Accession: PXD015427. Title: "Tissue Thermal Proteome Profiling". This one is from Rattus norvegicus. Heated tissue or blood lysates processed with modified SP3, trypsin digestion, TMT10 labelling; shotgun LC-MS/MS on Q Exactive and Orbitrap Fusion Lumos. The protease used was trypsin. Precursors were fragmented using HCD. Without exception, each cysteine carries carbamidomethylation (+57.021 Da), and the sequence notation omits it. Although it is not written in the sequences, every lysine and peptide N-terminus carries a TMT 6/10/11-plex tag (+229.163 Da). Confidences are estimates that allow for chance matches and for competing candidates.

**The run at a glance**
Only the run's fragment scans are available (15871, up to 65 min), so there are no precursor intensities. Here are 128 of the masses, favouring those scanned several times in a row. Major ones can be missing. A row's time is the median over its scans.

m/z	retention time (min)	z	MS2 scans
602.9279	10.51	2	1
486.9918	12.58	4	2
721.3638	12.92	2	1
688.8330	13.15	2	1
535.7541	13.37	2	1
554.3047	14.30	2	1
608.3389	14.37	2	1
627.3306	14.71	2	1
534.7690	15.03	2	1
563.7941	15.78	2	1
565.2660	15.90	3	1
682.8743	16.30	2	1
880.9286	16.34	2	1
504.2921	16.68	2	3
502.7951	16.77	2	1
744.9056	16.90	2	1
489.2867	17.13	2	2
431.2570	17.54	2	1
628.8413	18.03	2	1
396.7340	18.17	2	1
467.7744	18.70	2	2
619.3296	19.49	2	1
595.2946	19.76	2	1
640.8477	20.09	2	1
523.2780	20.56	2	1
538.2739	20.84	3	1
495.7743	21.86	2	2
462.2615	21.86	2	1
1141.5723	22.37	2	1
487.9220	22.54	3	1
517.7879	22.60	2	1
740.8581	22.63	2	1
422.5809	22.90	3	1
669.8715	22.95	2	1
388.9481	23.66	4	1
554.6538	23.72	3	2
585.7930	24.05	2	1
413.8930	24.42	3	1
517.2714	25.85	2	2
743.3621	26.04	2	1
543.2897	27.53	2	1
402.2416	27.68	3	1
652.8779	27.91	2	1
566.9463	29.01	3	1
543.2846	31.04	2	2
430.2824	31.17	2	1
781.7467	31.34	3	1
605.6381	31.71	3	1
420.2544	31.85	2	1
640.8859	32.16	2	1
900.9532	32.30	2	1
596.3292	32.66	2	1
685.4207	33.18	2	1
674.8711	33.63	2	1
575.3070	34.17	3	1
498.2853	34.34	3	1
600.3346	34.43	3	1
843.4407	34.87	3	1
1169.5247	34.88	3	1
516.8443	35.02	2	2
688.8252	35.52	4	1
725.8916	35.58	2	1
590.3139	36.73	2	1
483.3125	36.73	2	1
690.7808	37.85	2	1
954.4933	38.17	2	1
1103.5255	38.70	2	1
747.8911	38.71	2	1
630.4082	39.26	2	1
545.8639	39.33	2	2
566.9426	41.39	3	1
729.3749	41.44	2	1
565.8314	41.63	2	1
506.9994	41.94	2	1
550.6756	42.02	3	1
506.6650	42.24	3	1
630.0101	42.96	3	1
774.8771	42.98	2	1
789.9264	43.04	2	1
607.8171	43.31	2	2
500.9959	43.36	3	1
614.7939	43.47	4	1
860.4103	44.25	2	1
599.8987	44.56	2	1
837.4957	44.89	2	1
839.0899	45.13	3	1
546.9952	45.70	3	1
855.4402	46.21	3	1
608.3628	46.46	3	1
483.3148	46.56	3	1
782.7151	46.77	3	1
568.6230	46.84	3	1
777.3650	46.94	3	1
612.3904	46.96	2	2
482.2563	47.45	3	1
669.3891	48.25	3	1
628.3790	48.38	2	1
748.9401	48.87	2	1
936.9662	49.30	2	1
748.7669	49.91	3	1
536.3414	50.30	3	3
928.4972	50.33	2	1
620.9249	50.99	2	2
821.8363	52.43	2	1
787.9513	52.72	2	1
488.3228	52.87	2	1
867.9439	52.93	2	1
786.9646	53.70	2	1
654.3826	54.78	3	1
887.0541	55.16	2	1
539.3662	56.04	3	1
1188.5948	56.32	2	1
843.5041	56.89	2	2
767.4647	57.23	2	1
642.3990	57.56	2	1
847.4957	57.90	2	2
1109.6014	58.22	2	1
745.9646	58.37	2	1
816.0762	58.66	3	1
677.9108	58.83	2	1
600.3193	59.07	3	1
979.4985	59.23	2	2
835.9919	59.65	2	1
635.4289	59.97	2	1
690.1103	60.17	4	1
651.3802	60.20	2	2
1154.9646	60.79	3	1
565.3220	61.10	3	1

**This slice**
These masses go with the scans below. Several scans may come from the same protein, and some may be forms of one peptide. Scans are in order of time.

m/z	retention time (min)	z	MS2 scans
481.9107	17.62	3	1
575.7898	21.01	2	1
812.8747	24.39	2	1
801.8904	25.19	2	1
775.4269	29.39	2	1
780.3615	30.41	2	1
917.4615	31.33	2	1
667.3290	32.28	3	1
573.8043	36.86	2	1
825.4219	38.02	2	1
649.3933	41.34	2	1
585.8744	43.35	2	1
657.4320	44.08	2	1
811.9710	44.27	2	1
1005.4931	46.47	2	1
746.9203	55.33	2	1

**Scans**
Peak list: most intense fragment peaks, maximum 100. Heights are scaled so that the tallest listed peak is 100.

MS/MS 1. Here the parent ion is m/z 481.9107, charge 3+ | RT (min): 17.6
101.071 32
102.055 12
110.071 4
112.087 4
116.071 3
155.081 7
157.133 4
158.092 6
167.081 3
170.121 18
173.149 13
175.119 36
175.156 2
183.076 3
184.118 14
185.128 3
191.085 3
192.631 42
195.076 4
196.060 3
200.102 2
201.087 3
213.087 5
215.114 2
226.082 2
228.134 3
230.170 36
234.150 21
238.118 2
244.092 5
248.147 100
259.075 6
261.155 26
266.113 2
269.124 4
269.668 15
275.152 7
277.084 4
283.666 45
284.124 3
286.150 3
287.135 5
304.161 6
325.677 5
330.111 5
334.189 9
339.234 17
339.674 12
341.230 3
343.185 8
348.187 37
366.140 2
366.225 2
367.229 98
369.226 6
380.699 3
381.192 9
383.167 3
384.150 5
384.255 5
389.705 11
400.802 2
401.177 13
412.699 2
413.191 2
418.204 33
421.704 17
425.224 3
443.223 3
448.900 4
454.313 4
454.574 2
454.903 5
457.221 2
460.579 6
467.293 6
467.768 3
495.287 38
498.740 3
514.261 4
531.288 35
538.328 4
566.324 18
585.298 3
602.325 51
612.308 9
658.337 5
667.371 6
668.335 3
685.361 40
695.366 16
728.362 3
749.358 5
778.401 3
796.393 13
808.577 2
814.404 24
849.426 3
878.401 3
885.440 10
Peak assignments:
| m/z | ion |
|---|---|
| 101.07 | Q immonium |
| 102.06 | E immonium |
| 110.07 | H immonium |
| 112.09 | R-NH3 immonium |
| 157.13 | internal AL-CO |
| 158.09 | y(1)-NH3 |
| 175.12 | y(1) |
| 183.08 | internal AE-H2O |
| 184.12 | b(1) 2+ |
| 185.13 | internal AL |
| 200.10 | internal QA |
| 201.09 | internal AE |
| 226.08 | internal NE-H2O |
| 228.13 | internal LN |
| 230.17 | tag ion |
| 244.09 | internal NE |
| 248.15 | b(2) 2+ |
| 259.08 | internal EM(+15.99)-H2O |
| 275.15 | b(3)-NH3 2+ |
| 277.08 | internal EM(+15.99) |
| 283.67 | b(3) 2+ |
| 286.15 | y(2)-H2O |
| 287.14 | y(2)-NH3 |
| 304.16 | y(2) |
| 339.23 | a(1) |
| 339.67 | b(4)-NH3 2+ |
| 348.19 | b(4) 2+ |
| 367.23 | b(1) |
| 401.18 | y(3)-NH3 |
| 412.70 | b(5)-H2O 2+ |
| 413.19 | b(5)-NH3 2+ |
| 418.20 | y(3) |
| 421.70 | b(5) 2+ |
| 457.22 | b(6) 2+ |
| 460.58 | precursor-CH4SO 3+ |
| 467.29 | a(2) |
| 495.29 | b(2) |
| 514.26 | y(4)-NH3 |
| 531.29 | y(4) |
| 538.33 | a(3) |
| 566.32 | b(3) |
| 585.30 | y(5)-NH3 |
| 602.33 | y(5) |
| 667.37 | a(4) |
| 685.36 | y(6)-CH4SO |
| 695.37 | b(4) |
| 749.36 | y(6) |
| 778.40 | b(5)-CH4SO |
| 814.40 | y(7)-CH4SO |
| 878.40 | y(7) |
| 885.44 | y(8)-CH4SO |
Ranked matches: {"HQAEM(+15.99)ALNER": "99%"}
Protein: a variant or close relative of Cytoplasmic protein (Nck2, A6INR5)

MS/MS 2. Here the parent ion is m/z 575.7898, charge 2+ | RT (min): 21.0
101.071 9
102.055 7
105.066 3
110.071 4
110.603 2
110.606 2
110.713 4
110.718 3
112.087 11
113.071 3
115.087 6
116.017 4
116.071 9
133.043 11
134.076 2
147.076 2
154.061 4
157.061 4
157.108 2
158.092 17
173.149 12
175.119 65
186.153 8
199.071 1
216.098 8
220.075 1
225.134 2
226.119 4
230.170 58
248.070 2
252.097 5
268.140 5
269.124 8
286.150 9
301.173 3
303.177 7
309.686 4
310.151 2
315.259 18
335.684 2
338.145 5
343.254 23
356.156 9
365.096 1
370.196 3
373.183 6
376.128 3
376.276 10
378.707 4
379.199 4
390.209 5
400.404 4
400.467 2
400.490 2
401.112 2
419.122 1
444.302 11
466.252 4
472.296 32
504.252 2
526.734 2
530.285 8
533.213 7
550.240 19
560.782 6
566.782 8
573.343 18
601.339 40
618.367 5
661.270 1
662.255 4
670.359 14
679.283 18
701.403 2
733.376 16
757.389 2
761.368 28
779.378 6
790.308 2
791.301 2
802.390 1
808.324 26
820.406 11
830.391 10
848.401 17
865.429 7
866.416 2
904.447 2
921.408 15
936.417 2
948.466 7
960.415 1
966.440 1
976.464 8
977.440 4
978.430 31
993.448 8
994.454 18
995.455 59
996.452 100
Peak assignments:
| m/z | ion |
|---|---|
| 101.07 | Q immonium |
| 102.06 | E immonium |
| 112.09 | R-NH3 immonium |
| 133.04 | C(cam) immonium |
| 157.11 | y(1)-H2O |
| 158.09 | y(1)-NH3 |
| 175.12 | y(1) |
| 216.10 | internal SQ |
| 220.08 | internal CS-CO |
| 230.17 | tag ion |
| 248.07 | internal CS |
| 286.15 | y(2)-NH3 |
| 303.18 | y(2) |
| 315.26 | a(1) |
| 343.25 | b(1) |
| 373.18 | y(3)-NH3 |
| 376.13 | internal CSQ |
| 390.21 | y(3) |
| 401.11 | internal EEC-H2O |
| 419.12 | internal EEC |
| 444.30 | a(2) |
| 472.30 | b(2) |
| 533.21 | y(4)-NH3 |
| 550.24 | y(4) |
| 566.78 | precursor-H2O 2+ |
| 573.34 | a(3) |
| 601.34 | b(3) |
| 661.27 | y(5)-H2O |
| 662.26 | y(5)-NH3 |
| 679.28 | y(5) |
| 733.38 | a(4) |
| 761.37 | b(4) |
| 790.31 | y(6)-H2O |
| 791.30 | y(6)-NH3 |
| 808.32 | y(6) |
| 820.41 | a(5) |
| 830.39 | b(5)-H2O |
| 848.40 | b(5) |
| 948.47 | a(6) |
| 976.46 | b(6) |
Ranked matches: {"LEECSQR": "99%"}
Protein: Proto-oncogene vav (Vav1, P54100)

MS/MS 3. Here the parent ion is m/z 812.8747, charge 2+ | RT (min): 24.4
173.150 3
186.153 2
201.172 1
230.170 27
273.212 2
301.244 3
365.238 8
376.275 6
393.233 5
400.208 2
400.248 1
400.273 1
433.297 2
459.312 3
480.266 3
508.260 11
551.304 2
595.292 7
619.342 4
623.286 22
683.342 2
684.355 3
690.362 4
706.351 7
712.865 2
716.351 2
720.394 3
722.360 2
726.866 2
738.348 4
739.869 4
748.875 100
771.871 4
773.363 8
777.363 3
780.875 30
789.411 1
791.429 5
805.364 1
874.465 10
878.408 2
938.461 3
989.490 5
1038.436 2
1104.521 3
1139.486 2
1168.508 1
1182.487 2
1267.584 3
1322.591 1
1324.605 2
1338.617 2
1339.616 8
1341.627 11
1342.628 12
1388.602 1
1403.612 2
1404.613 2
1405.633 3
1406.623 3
Peak assignments:
| m/z | ion |
|---|---|
| 230.17 | tag ion |
| 365.24 | a(1) |
| 376.28 | y(1) |
| 393.23 | b(1) |
| 459.31 | y(2)-CH4SO |
| 480.27 | a(2) |
| 508.26 | b(2) |
| 595.29 | a(3) |
| 619.34 | y(3)-CH4SO |
| 623.29 | b(3) |
| 683.34 | y(3) |
| 720.39 | y(4)-CH4SO |
| 777.36 | b(5)-CH4SO |
| 780.88 | precursor-CH4SO 2+ |
| 791.43 | y(5)-CH4SO |
| 878.41 | b(6)-CH4SO |
| 938.46 | y(6)-CH4SO |
| 1038.44 | b(7)-CH4SO |
| 1168.51 | y(8)-CH4SO |
Ranked matches: {"YDDM(+15.99)ATCM(+15.99)K": "99%"}
Protein: 14-3-3 protein theta (Ywhaq, P68255)

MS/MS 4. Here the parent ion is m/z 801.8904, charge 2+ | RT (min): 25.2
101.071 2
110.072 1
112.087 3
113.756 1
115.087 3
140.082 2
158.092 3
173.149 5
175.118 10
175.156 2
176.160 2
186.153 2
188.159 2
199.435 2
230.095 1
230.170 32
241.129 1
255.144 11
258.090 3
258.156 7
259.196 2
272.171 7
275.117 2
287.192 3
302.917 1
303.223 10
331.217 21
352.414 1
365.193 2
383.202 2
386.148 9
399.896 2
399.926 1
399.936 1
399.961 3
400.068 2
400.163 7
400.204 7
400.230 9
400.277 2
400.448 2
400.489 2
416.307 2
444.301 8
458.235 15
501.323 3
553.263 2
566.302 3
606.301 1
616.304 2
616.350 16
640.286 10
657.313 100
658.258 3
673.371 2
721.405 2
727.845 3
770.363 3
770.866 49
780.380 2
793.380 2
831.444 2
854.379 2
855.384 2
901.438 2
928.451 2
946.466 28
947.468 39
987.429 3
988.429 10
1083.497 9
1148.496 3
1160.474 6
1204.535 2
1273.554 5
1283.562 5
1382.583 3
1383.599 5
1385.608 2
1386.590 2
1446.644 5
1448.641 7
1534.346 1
Peak assignments:
| m/z | ion |
|---|---|
| 101.07 | Q immonium |
| 112.09 | R-NH3 immonium |
| 158.09 | y(1)-NH3 |
| 175.12 | y(1) |
| 230.10 | internal PC-CO |
| 230.17 | tag ion |
| 255.14 | y(2)-NH3 |
| 258.09 | internal PC |
| 272.17 | y(2) |
| 303.22 | a(1) |
| 331.22 | b(1) |
| 383.20 | y(3)-NH3 |
| 386.15 | internal PCQ |
| 400.23 | y(3) |
| 416.31 | a(2) |
| 444.30 | b(2) |
| 501.32 | b(3) |
| 616.35 | b(4) |
| 640.29 | y(5)-NH3 |
| 657.31 | y(5) |
| 673.37 | b(5) |
| 793.38 | precursor-NH3 2+ |
| 831.44 | b(7) |
| 928.45 | b(8)-H2O |
| 946.47 | b(8) |
| 987.43 | y(9) |
Ranked matches: {"TIGDGTGDPCQPR": "99%"}
Protein: POP1 homolog, ribonuclease P/MRP subunit (Pop1, D4AE75)

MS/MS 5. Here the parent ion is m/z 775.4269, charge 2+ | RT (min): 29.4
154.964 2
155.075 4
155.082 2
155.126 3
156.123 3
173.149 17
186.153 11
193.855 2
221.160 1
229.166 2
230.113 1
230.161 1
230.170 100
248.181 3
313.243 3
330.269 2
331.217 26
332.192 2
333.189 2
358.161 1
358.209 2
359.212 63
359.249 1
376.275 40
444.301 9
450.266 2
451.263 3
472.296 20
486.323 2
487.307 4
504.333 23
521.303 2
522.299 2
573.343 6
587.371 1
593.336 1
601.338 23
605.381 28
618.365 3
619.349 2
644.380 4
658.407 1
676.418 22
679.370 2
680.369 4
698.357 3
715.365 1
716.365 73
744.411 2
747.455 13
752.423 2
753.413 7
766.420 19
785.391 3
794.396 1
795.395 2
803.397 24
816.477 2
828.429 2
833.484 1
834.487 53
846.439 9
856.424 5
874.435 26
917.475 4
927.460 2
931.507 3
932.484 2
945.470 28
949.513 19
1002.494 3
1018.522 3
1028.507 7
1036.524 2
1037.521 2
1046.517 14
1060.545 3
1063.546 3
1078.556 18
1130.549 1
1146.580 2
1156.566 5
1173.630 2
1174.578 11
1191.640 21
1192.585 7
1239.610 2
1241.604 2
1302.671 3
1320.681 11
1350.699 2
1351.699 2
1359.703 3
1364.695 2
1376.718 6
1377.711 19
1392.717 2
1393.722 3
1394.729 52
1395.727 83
Peak assignments:
| m/z | ion |
|---|---|
| 230.11 | internal TQ |
| 230.17 | tag ion |
| 331.22 | a(1) |
| 358.16 | internal LED |
| 359.21 | b(1) |
| 359.25 | y(1)-NH3 |
| 376.28 | y(1) |
| 444.30 | a(2) |
| 472.30 | b(2) |
| 486.32 | y(2)-H2O |
| 487.31 | y(2)-NH3 |
| 504.33 | y(2) |
| 573.34 | a(3) |
| 587.37 | y(3)-H2O |
| 601.34 | b(3) |
| 605.38 | y(3) |
| 658.41 | y(4)-H2O |
| 676.42 | y(4) |
| 698.36 | b(4)-H2O |
| 716.37 | b(4) |
| 747.46 | y(5) |
| 766.42 | precursor-H2O 2+ |
| 785.39 | b(5)-H2O |
| 803.40 | b(5) |
| 816.48 | y(6)-H2O |
| 834.49 | y(6) |
| 846.44 | a(6) |
| 856.42 | b(6)-H2O |
| 874.44 | b(6) |
| 917.48 | a(7) |
| 927.46 | b(7)-H2O |
| 931.51 | y(7)-H2O |
| 932.48 | y(7)-NH3 |
| 945.47 | b(7) |
| 949.51 | y(7) |
| 1018.52 | a(8) |
| 1028.51 | b(8)-H2O |
| 1046.52 | b(8) |
| 1060.55 | y(8)-H2O |
| 1078.56 | y(8) |
| 1146.58 | a(9) |
| 1156.57 | b(9)-H2O |
| 1173.63 | y(9)-H2O |
| 1174.58 | b(9) |
| 1191.64 | y(9) |
Ranked matches: {"ELEDSAATQK": "99%"}
Protein: Monoacylglycerol lipase ABHD6 (Abhd6, Q5XI64)

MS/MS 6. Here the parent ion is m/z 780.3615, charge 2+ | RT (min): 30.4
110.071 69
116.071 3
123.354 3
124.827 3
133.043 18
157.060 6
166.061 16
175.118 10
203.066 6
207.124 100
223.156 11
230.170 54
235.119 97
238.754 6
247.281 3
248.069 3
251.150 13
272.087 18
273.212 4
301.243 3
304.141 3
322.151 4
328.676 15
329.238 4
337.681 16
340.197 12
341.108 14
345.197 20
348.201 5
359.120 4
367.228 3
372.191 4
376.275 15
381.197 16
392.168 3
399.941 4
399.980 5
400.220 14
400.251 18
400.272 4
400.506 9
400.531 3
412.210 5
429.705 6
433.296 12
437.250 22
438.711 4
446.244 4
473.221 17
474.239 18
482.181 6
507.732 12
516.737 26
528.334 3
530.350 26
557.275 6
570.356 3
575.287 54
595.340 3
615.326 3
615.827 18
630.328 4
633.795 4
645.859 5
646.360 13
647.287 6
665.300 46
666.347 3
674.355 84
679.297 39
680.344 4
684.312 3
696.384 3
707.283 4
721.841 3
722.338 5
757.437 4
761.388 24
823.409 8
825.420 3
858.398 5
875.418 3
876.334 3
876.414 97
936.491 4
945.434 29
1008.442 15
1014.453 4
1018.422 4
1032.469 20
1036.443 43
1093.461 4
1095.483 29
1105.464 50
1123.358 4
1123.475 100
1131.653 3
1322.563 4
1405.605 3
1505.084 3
Peak assignments:
| m/z | ion |
|---|---|
| 110.07 | H immonium |
| 133.04 | C(cam) immonium |
| 203.07 | internal SD |
| 207.12 | internal PH-CO |
| 223.16 | internal HI-CO |
| 230.17 | tag ion |
| 235.12 | internal PH |
| 248.07 | internal CS |
| 251.15 | internal HI |
| 304.14 | internal SPH-H2O |
| 322.15 | internal SPH |
| 340.20 | y(3) |
| 345.20 | b(1) |
| 348.20 | internal PHI |
| 437.25 | y(4) |
| 446.24 | a(2) |
| 474.24 | b(2) |
| 482.18 | internal CSPH |
| 557.28 | b(3)-H2O |
| 575.29 | b(3) |
| 646.36 | a(4) |
| 674.36 | b(4) |
| 679.30 | b(10) 2+ |
| 684.31 | y(6) |
| 761.39 | b(5) |
| 858.40 | b(6)-H2O |
| 876.41 | b(6) |
| 1036.44 | b(7) |
| 1095.48 | a(8) |
| 1105.46 | b(8)-H2O |
| 1123.48 | b(8) |
Ranked matches: {"DETVSDCSPHIA": "99%"}
Protein: F-actin-capping protein subunit beta (Capzb, Q5XI32)

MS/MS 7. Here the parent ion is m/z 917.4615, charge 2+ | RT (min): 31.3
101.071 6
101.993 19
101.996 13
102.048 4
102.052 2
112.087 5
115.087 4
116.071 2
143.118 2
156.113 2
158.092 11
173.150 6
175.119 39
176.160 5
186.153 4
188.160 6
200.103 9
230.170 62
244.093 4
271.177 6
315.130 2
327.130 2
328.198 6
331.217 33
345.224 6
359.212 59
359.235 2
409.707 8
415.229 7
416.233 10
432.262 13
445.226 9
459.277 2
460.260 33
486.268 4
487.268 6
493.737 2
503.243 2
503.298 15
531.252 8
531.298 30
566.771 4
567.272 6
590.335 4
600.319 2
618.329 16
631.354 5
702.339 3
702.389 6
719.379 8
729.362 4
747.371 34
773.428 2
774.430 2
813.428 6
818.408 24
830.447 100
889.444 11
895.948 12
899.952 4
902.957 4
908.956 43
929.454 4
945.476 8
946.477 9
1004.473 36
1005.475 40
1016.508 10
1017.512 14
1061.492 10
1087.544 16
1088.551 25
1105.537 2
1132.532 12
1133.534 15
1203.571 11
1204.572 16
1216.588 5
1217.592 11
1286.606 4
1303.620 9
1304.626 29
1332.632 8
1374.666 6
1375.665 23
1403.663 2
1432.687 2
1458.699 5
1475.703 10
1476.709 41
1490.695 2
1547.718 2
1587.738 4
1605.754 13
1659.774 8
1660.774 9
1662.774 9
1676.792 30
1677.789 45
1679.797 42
Peak assignments:
| m/z | ion |
|---|---|
| 101.07 | Q immonium |
| 112.09 | R-NH3 immonium |
| 158.09 | y(1)-NH3 |
| 175.12 | y(1) |
| 200.10 | internal AQ |
| 230.17 | tag ion |
| 244.09 | internal ADG |
| 271.18 | y(2)-NH3 |
| 315.13 | internal AADG |
| 328.20 | y(3)-NH3 |
| 331.22 | a(1) |
| 345.22 | y(3) |
| 359.21 | b(1) |
| 415.23 | y(4)-NH3 |
| 432.26 | y(4) |
| 460.26 | b(2) |
| 486.27 | y(5)-NH3 |
| 503.30 | y(5) |
| 531.30 | b(3) |
| 590.34 | a(4) |
| 600.32 | b(4)-H2O |
| 618.33 | b(4) |
| 631.35 | y(6) |
| 702.39 | y(7) |
| 719.38 | a(5) |
| 729.36 | b(5)-H2O |
| 747.37 | b(5) |
| 773.43 | y(8) |
| 813.43 | y(9)-NH3 |
| 818.41 | b(6) |
| 830.45 | y(9) |
| 889.44 | b(7) |
| 908.96 | precursor-NH3 2+ |
| 945.48 | y(10) |
| 1004.47 | b(8) |
| 1005.48 | b(8) 13C |
| 1016.51 | y(11) |
| 1061.49 | b(9) |
| 1087.54 | y(12) |
| 1132.53 | b(10) |
| 1133.53 | b(10) 13C |
| 1203.57 | b(11) |
| 1216.59 | y(13) |
| 1286.61 | y(14)-NH3 |
| 1303.62 | y(14) |
| 1374.67 | y(15) |
| 1458.70 | y(16)-NH3 |
| 1475.70 | y(16) |
Ranked matches: {"ETASEAADGAAQASGLR": "99%"}
Protein: Nucleoprotein TPR (Tpr, A0A8L2UNA6)

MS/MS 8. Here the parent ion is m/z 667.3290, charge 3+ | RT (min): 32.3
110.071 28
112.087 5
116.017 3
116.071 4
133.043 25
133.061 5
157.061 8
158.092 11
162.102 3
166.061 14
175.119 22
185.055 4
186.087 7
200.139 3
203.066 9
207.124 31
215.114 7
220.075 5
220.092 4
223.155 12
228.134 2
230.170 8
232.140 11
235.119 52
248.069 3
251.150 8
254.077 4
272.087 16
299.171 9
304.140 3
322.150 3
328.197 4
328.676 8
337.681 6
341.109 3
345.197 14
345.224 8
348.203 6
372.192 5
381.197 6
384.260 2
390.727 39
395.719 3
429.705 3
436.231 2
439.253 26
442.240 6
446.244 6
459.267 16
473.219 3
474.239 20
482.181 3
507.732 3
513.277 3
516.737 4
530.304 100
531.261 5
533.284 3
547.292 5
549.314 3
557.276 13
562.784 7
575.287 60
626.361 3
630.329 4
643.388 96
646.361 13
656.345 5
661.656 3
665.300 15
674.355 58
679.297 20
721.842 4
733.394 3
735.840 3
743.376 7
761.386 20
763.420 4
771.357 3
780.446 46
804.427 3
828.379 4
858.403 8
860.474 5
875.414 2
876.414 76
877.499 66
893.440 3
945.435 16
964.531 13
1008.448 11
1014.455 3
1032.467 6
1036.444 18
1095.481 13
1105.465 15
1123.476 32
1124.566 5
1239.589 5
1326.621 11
Against scan 6, this peptide measures about 440.26 Da heavier. The peaks in common include that scan's b(2), b(3), b(4), b(5), b(6), b(7), b(8) and b(10) 2+. Moved by the same mass: that scan's y(3) to 780.45 (y(7) here), y(4) to 877.50 (y(8) here), y(6) to 1124.57 (y(10) here).
Peak assignments:
| m/z | ion |
|---|---|
| 110.07 | H immonium |
| 112.09 | R-NH3 immonium |
| 133.04 | C(cam) immonium |
| 158.09 | y(1)-NH3 |
| 175.12 | y(1) |
| 185.06 | internal SD-H2O |
| 186.09 | internal AN |
| 200.14 | internal NI-CO |
| 203.07 | internal SD |
| 207.12 | internal PH-CO |
| 215.11 | y(2)-NH3 |
| 220.08 | internal CS-CO |
| 223.16 | internal HI-CO |
| 228.13 | internal NI |
| 230.17 | tag ion |
| 232.14 | y(2) |
| 235.12 | internal PH |
| 248.07 | internal CS |
| 251.15 | internal HI |
| 299.17 | internal IAN |
| 304.14 | internal SPH-H2O |
| 322.15 | internal SPH |
| 328.20 | y(3)-NH3 |
| 345.20 | b(1) |
| 345.22 | y(3) |
| 348.20 | internal PHI |
| 390.73 | y(7) 2+ |
| 436.23 | internal HIAN |
| 439.25 | y(8) 2+ |
| 442.24 | y(4)-NH3 |
| 446.24 | a(2) |
| 459.27 | y(4) |
| 474.24 | b(2) |
| 482.18 | internal CSPH |
| 513.28 | y(5)-NH3 |
| 530.30 | y(5) |
| 533.28 | internal PHIAN |
| 547.29 | a(3) |
| 557.28 | b(3)-H2O |
| 562.78 | y(10) 2+ |
| 575.29 | b(3) |
| 626.36 | y(6)-NH3 |
| 643.39 | y(6) |
| 646.36 | a(4) |
| 656.35 | b(4)-H2O |
| 661.66 | precursor-NH3 3+ |
| 674.36 | b(4) |
| 679.30 | b(10) 2+ |
| 733.39 | a(5) |
| 735.84 | b(11) 2+ |
| 743.38 | b(5)-H2O |
| 761.39 | b(5) |
| 763.42 | y(7)-NH3 |
| 771.36 | b(12) 2+ |
| 780.45 | y(7) |
| 828.38 | b(13) 2+ |
| 858.40 | b(6)-H2O |
| 860.47 | y(8)-NH3 |
| 876.41 | b(6) |
| 877.50 | y(8) |
| 964.53 | y(9) |
| 1008.45 | a(7) |
| 1036.44 | b(7) |
| 1095.48 | a(8) |
| 1105.47 | b(8)-H2O |
| 1123.48 | b(8) |
| 1124.57 | y(10) |
| 1239.59 | y(11) |
| 1326.62 | y(12) |
Ranked matches: {"DETVSDCSPHIANIGR": "99%"}
Protein: F-actin-capping protein subunit beta (Capzb, Q5XI32)

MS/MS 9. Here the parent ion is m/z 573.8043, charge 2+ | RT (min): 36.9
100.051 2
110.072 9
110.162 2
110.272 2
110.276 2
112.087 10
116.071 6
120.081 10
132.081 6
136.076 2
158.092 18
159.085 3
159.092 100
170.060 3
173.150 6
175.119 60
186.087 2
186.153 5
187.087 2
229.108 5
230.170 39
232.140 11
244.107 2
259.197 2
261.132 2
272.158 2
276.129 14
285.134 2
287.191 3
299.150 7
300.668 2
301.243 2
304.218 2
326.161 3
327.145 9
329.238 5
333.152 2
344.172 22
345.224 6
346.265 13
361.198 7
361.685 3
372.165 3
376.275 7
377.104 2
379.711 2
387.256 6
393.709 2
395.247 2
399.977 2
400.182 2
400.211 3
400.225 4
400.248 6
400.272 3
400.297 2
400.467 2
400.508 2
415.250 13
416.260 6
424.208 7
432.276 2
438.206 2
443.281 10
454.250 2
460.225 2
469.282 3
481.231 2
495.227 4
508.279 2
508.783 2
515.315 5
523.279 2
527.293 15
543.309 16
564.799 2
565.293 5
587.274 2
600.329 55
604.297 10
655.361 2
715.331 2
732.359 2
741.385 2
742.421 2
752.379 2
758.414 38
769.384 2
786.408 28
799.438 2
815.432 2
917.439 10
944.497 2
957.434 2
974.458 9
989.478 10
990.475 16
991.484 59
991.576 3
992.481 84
Peak assignments:
| m/z | ion |
|---|---|
| 112.09 | R-NH3 immonium |
| 158.09 | y(1)-NH3 |
| 159.09 | W immonium |
| 175.12 | y(1) |
| 230.17 | tag ion |
| 259.20 | a(1) |
| 287.19 | b(1) |
| 344.17 | y(2)-NH3 |
| 361.20 | y(2) |
| 372.17 | internal QGW |
| 387.26 | a(2) |
| 415.25 | b(2) |
| 515.32 | a(3) |
| 543.31 | b(3) |
| 564.80 | precursor-H2O 2+ |
| 565.29 | precursor-NH3 2+ |
| 587.27 | y(4)-NH3 |
| 600.33 | b(4) |
| 604.30 | y(4) |
| 715.33 | y(5)-NH3 |
| 732.36 | y(5) |
| 758.41 | a(5) |
| 769.38 | b(5)-NH3 |
| 786.41 | b(5) |
Ranked matches: {"GQQGWWR": "99%"}
Protein: Proto-oncogene vav (Vav1, P54100)

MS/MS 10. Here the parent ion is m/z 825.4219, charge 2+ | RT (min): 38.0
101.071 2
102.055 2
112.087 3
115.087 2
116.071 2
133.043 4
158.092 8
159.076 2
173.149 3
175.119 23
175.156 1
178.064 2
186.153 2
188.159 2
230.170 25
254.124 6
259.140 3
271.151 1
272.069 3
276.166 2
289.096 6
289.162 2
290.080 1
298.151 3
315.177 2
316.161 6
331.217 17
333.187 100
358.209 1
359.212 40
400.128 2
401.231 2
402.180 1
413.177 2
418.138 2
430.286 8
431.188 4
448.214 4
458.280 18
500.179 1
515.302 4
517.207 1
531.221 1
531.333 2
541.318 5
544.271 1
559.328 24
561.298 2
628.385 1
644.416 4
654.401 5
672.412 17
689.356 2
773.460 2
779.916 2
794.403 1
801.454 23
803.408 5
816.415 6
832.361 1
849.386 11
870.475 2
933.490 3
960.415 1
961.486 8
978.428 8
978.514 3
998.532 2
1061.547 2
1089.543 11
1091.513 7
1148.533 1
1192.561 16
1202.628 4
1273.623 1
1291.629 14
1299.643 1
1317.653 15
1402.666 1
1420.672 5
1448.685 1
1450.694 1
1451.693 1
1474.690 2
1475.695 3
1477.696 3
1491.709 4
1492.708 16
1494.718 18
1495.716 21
Peak assignments:
| m/z | ion |
|---|---|
| 101.07 | Q immonium |
| 102.06 | E immonium |
| 112.09 | R-NH3 immonium |
| 133.04 | C(cam) immonium |
| 158.09 | y(1)-NH3 |
| 159.08 | internal GT |
| 175.12 | y(1) |
| 230.17 | tag ion |
| 259.14 | y(2)-NH3 |
| 272.07 | internal EC-H2O |
| 276.17 | y(2) |
| 289.10 | internal CQ |
| 290.08 | internal EC |
| 315.18 | y(3)-H2O |
| 316.16 | y(3)-NH3 |
| 331.22 | a(1) |
| 333.19 | y(3) |
| 359.21 | b(1) |
| 400.13 | internal ECQ-H2O |
| 402.18 | internal CQI |
| 418.14 | internal ECQ |
| 430.29 | a(2) |
| 431.19 | y(4)-NH3 |
| 448.21 | y(4) |
| 458.28 | b(2) |
| 517.21 | internal CQID |
| 531.22 | internal IECQ |
| 531.33 | a(3) |
| 541.32 | b(3)-H2O |
| 544.27 | y(5)-NH3 |
| 559.33 | b(3) |
| 561.30 | y(5) |
| 644.42 | a(4) |
| 654.40 | b(4)-H2O |
| 672.41 | b(4) |
| 689.36 | y(6) |
| 773.46 | a(5) |
| 801.45 | b(5) |
| 816.42 | precursor-H2O 2+ |
| 832.36 | y(7)-NH3 |
| 849.39 | y(7) |
| 933.49 | a(6) |
| 960.42 | y(8)-H2O |
| 961.49 | b(6) |
| 978.43 | y(8) |
| 1061.55 | a(7) |
| 1089.54 | b(7) |
| 1091.51 | y(9) |
| 1192.56 | y(10) |
| 1202.63 | b(8) |
| 1273.62 | y(11)-H2O |
| 1291.63 | y(11) |
| 1299.64 | b(9)-H2O |
| 1317.65 | b(9) |
Ranked matches: {"EVTIECQIDGTR": "99%"}
Protein: Sodium/potassium-transporting ATPase subunit beta-3 (Atp1b3, Q63377)

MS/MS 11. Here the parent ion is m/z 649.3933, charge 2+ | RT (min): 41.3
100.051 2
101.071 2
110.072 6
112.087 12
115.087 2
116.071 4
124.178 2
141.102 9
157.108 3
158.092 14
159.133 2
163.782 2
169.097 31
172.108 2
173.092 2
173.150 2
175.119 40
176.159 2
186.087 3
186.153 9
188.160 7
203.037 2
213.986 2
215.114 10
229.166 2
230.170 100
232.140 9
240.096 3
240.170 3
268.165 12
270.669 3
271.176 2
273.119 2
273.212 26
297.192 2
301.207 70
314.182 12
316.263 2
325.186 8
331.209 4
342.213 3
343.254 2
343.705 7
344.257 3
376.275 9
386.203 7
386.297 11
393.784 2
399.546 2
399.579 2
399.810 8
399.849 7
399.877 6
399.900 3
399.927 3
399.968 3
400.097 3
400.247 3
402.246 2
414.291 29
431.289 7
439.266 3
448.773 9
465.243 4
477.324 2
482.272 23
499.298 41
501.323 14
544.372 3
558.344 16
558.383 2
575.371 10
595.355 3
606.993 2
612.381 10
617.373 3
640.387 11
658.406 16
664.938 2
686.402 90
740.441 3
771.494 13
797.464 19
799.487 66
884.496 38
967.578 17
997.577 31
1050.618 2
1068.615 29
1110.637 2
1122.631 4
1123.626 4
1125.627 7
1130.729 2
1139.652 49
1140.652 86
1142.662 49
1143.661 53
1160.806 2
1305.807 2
Peak assignments:
| m/z | ion |
|---|---|
| 101.07 | Q immonium |
| 112.09 | R-NH3 immonium |
| 141.10 | internal PA-CO |
| 157.11 | y(1)-H2O |
| 158.09 | y(1)-NH3 |
| 169.10 | internal PA |
| 175.12 | y(1) |
| 186.09 | internal GQ |
| 215.11 | y(2)-NH3 |
| 230.17 | tag ion |
| 232.14 | y(2) |
| 268.17 | internal PAV |
| 273.12 | internal SGQ |
| 273.21 | a(1) |
| 301.21 | b(1) |
| 314.18 | y(3)-NH3 |
| 325.19 | internal PAVG |
| 331.21 | y(3) |
| 386.20 | internal LSGQ |
| 386.30 | a(2) |
| 402.25 | y(4) |
| 414.29 | b(2) |
| 482.27 | y(5)-NH3 |
| 499.30 | y(5) |
| 501.32 | b(3) |
| 558.34 | b(4) |
| 595.36 | y(6)-NH3 |
| 612.38 | y(6) |
| 640.39 | precursor-H2O 2+ |
| 658.41 | a(5) |
| 686.40 | b(5) |
| 740.44 | y(7) |
| 771.49 | a(6) |
| 797.46 | y(8) |
| 799.49 | b(6) |
| 884.50 | y(9) |
| 967.58 | b(8) |
| 997.58 | y(10) |
Ranked matches: {"ALSGQLPAVGR": "99%"}
Protein: Autophagy-related protein 13 (Atg13, A0A8I5Y5V4)

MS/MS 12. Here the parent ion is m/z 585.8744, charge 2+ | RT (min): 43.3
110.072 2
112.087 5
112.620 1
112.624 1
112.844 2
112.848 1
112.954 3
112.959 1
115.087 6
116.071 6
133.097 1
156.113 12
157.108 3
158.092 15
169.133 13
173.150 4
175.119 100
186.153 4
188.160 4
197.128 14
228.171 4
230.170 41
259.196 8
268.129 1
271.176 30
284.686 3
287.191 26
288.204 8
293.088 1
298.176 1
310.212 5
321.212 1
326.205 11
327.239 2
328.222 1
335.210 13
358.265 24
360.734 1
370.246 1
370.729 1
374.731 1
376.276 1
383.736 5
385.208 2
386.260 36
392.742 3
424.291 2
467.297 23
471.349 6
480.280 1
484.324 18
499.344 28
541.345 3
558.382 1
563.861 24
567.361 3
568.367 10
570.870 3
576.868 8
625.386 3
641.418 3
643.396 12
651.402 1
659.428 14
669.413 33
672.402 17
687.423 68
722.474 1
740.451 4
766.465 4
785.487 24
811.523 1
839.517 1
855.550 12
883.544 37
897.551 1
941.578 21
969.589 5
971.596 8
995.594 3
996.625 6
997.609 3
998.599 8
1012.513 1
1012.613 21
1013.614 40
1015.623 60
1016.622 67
Peak assignments:
| m/z | ion |
|---|---|
| 112.09 | R-NH3 immonium |
| 157.11 | y(1)-H2O |
| 158.09 | y(1)-NH3 |
| 169.13 | internal PV-CO |
| 175.12 | y(1) |
| 197.13 | internal PV |
| 230.17 | tag ion |
| 259.20 | a(1) |
| 271.18 | y(2)-NH3 |
| 287.19 | b(1) |
| 288.20 | y(2) |
| 298.18 | internal TPV |
| 310.21 | internal PVI |
| 358.27 | a(2) |
| 370.25 | y(3)-NH3 |
| 385.21 | internal STPV |
| 386.26 | b(2) |
| 467.30 | y(4)-NH3 |
| 471.35 | a(3) |
| 484.32 | y(4) |
| 499.34 | b(3) |
| 567.36 | y(5)-H2O |
| 568.37 | b(4)-H2O |
| 576.87 | precursor-H2O 2+ |
| 659.43 | a(5) |
| 669.41 | b(5)-H2O |
| 672.40 | y(6) |
| 687.42 | b(5) |
| 766.47 | b(6)-H2O |
| 785.49 | y(7) |
| 855.55 | a(7) |
| 883.54 | b(7) |
| 996.63 | b(8) |
Ranked matches: {"GVISTPVIR": "99%"}
Protein: Family with sequence similarity 120 member A (Fam120a, D4AB03)

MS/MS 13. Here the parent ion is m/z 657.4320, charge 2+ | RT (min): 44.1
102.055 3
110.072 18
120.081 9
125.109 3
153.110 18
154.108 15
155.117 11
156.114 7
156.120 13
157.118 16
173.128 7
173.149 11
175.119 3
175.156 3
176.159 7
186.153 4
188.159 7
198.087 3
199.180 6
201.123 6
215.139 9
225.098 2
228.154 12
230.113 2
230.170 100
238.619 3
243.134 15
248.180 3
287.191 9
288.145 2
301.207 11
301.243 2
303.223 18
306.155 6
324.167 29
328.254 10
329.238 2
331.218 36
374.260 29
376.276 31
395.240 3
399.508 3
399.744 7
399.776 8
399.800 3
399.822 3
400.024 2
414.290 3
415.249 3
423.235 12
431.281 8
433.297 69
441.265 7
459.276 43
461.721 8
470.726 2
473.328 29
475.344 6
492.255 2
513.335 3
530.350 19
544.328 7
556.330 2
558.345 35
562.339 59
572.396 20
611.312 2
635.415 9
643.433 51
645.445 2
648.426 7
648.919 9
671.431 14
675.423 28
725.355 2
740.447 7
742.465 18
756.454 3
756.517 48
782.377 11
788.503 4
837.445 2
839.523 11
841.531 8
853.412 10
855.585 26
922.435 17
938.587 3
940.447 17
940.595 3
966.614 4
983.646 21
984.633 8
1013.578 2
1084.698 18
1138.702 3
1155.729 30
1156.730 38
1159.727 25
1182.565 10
Peak assignments: -
Ranked matches: no peptide assigned

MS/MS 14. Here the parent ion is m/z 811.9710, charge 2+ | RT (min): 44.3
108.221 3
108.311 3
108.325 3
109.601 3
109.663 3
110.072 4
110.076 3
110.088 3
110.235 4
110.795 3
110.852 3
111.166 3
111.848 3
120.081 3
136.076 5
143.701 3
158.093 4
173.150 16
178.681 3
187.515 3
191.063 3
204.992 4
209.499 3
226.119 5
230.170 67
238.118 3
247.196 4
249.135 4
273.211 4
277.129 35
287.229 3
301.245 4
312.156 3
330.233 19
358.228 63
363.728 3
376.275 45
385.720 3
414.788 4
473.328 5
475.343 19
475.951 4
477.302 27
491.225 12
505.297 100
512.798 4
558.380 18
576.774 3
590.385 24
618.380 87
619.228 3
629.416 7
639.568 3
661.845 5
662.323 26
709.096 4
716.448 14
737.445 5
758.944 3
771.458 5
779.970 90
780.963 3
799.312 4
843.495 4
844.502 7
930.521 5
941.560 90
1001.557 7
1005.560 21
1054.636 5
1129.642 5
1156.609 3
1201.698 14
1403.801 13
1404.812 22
Peak assignments:
| m/z | ion |
|---|---|
| 120.08 | F immonium |
| 226.12 | internal PQ |
| 230.17 | tag ion |
| 330.23 | a(1) |
| 358.23 | b(1) |
| 376.28 | y(1) |
| 475.34 | y(2) |
| 477.30 | a(2) |
| 505.30 | b(2) |
| 558.38 | y(3)-CH4SO |
| 590.39 | a(3) |
| 618.38 | b(3) |
| 629.42 | y(4)-CH4SO |
| 716.45 | y(5)-CH4SO |
| 779.97 | precursor-CH4SO 2+ |
| 843.50 | b(5) |
| 844.50 | y(6)-CH4SO |
| 930.52 | b(6) |
| 941.56 | y(7)-CH4SO |
| 1001.56 | b(7) |
| 1005.56 | y(7) |
Ranked matches: {"QFLPQSAM(+15.99)VK": "99%"}
Protein: Lysosomal acid lipase/cholesteryl ester hydrolase (Lipa, Q64194)

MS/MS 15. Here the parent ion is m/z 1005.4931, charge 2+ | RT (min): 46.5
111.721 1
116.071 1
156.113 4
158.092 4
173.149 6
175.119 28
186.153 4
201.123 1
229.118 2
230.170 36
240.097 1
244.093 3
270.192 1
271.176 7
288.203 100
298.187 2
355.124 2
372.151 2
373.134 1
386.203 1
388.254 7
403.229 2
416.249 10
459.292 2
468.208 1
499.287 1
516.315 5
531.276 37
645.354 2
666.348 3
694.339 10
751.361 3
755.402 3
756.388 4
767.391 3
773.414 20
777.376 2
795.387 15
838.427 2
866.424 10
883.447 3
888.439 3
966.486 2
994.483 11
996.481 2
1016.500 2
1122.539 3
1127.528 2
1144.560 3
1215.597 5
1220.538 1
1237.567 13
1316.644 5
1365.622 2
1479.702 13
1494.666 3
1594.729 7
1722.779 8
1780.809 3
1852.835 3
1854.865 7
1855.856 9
Peak assignments:
| m/z | ion |
|---|---|
| 158.09 | y(1)-NH3 |
| 175.12 | y(1) |
| 201.12 | internal LD-CO |
| 229.12 | internal LD |
| 230.17 | tag ion |
| 244.09 | internal QD |
| 270.19 | y(2)-H2O |
| 271.18 | y(2)-NH3 |
| 288.20 | y(2) |
| 355.12 | internal DQE-H2O |
| 372.15 | internal QQD |
| 373.13 | internal DQE |
| 386.20 | y(3)-NH3 |
| 388.25 | a(1) |
| 403.23 | y(3) |
| 416.25 | b(1) |
| 499.29 | y(4)-NH3 |
| 516.32 | y(4) |
| 531.28 | b(2) |
| 645.35 | y(5) |
| 666.35 | a(3) |
| 694.34 | b(3) |
| 755.40 | y(6)-H2O |
| 756.39 | y(6)-NH3 |
| 767.39 | a(4) |
| 773.41 | y(6) |
| 777.38 | b(4)-H2O |
| 795.39 | b(4) |
| 838.43 | a(5) |
| 866.42 | b(5) |
| 888.44 | y(7) |
| 966.49 | a(6) |
| 994.48 | b(6) |
| 996.48 | precursor-H2O 2+ |
| 1016.50 | y(8) |
| 1122.54 | b(7) |
| 1127.53 | y(9)-NH3 |
| 1144.56 | y(9) |
| 1215.60 | y(10) |
| 1220.54 | b(8)-NH3 |
| 1237.57 | b(8) |
| 1316.64 | y(11) |
| 1365.62 | b(9) |
| 1479.70 | y(12) |
| 1494.67 | b(10) |
| 1594.73 | y(13) |
| 1722.78 | b(12) |
Ranked matches: {"WDYTAQQDQELDIR": "99%"}
Protein: Cytoplasmic protein (Nck2, A6INR5)

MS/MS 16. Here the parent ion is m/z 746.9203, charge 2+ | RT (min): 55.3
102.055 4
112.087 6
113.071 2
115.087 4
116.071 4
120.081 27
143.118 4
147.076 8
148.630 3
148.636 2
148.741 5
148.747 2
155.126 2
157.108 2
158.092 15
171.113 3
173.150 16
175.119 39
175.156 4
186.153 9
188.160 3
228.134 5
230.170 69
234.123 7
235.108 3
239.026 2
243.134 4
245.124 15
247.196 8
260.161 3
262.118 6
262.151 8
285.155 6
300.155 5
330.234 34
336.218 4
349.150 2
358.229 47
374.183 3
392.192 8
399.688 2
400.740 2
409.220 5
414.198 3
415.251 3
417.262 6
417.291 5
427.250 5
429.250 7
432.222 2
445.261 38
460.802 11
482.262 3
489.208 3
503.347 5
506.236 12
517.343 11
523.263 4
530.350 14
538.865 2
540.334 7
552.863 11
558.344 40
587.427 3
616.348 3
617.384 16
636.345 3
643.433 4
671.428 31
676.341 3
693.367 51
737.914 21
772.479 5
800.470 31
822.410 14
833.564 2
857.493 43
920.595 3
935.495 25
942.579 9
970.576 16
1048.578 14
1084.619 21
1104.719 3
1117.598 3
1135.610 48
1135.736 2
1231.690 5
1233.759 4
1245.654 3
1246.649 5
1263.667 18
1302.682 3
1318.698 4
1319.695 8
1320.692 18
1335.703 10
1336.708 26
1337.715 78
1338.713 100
Peak assignments:
| m/z | ion |
|---|---|
| 102.06 | E immonium |
| 112.09 | R-NH3 immonium |
| 120.08 | F immonium |
| 143.12 | internal GL-CO |
| 157.11 | y(1)-H2O |
| 158.09 | y(1)-NH3 |
| 171.11 | internal GL |
| 175.12 | y(1) |
| 228.13 | internal LN |
| 230.17 | tag ion |
| 234.12 | internal NF-CO |
| 235.11 | internal FS |
| 243.13 | internal LE |
| 245.12 | y(2)-NH3 |
| 262.12 | internal NF |
| 262.15 | y(2) |
| 285.16 | internal GLN |
| 300.16 | internal LEG |
| 330.23 | a(1) |
| 349.15 | internal NFS |
| 358.23 | b(1) |
| 392.19 | y(3)-NH3 |
| 409.22 | y(3) |
| 414.20 | internal EGLN |
| 417.26 | a(2) |
| 427.25 | b(2)-H2O |
| 432.22 | internal GLNF |
| 445.26 | b(2) |
| 506.24 | y(4)-NH3 |
| 523.26 | y(4) |
| 530.35 | a(3) |
| 540.33 | b(3)-H2O |
| 558.34 | b(3) |
| 636.35 | y(5) |
| 643.43 | a(4) |
| 671.43 | b(4) |
| 676.34 | y(6)-NH3 |
| 693.37 | y(6) |
| 737.91 | precursor-H2O 2+ |
| 772.48 | a(5) |
| 800.47 | b(5) |
| 822.41 | y(7) |
| 857.49 | b(6) |
| 935.50 | y(8) |
| 942.58 | a(7) |
| 970.58 | b(7) |
| 1048.58 | y(9) |
| 1084.62 | b(8) |
| 1117.60 | y(10)-H2O |
| 1135.61 | y(10) |
| 1231.69 | b(9) |
Ranked matches: {"QSILEGLNFSR": "99%"}
Protein: Family with sequence similarity 120 member A (Fam120a, D4AB03)
Likely interfering peptide: KFVSLAELQ, 2+, precursor 746.96. Ions: y(1) 147.08, y(2) 260.16, b(3) 833.56, b(4) 920.60, b(6) 1104.72, b(7) 1233.76

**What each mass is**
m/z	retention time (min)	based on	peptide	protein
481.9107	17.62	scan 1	HQAEM(+15.99)ALNER	a variant or close relative of Nck2
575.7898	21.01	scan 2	LEECSQR	Vav1
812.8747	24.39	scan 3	YDDM(+15.99)ATCM(+15.99)K	Ywhaq
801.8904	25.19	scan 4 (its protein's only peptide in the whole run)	TIGDGTGDPCQPR	Pop1 (rests on one peptide)
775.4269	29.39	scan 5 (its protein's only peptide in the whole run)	ELEDSAATQK	Abhd6 (rests on one peptide)
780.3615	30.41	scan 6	DETVSDCSPHIA	Capzb
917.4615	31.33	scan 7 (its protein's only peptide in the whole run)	ETASEAADGAAQASGLR	Tpr (rests on one peptide)
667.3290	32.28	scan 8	DETVSDCSPHIANIGR	Capzb
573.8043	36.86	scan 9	GQQGWWR	Vav1
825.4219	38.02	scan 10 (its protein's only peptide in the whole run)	EVTIECQIDGTR	Atp1b3 (rests on one peptide)
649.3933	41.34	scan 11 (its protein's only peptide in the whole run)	ALSGQLPAVGR	Atg13 (rests on one peptide)
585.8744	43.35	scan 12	GVISTPVIR	Fam120a
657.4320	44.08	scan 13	unassigned	-
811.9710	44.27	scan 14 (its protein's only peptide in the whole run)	QFLPQSAM(+15.99)VK	Lipa (rests on one peptide)
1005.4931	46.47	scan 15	WDYTAQQDQELDIR	Nck2
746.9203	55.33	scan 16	QSILEGLNFSR	Fam120a

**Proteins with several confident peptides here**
- Scans 1 and 15: 2 peptides of Cytoplasmic protein (Nck2, A6INR5) or of its close relatives.
- Scans 2 and 9: 2 peptides of Proto-oncogene vav (Vav1, P54100). These scans cover residues 308-314 and 814-820 of its 843 residues.
- Scans 6 and 8: 2 peptides of F-actin-capping protein subunit beta (Capzb, Q5XI32). These scans cover residues 200-215 of its 272 residues.
- Scans 12 and 16: 2 peptides of Family with sequence similarity 120 member A (Fam120a, D4AB03). These scans cover residues 838-848 and 985-993 of its 1116 residues.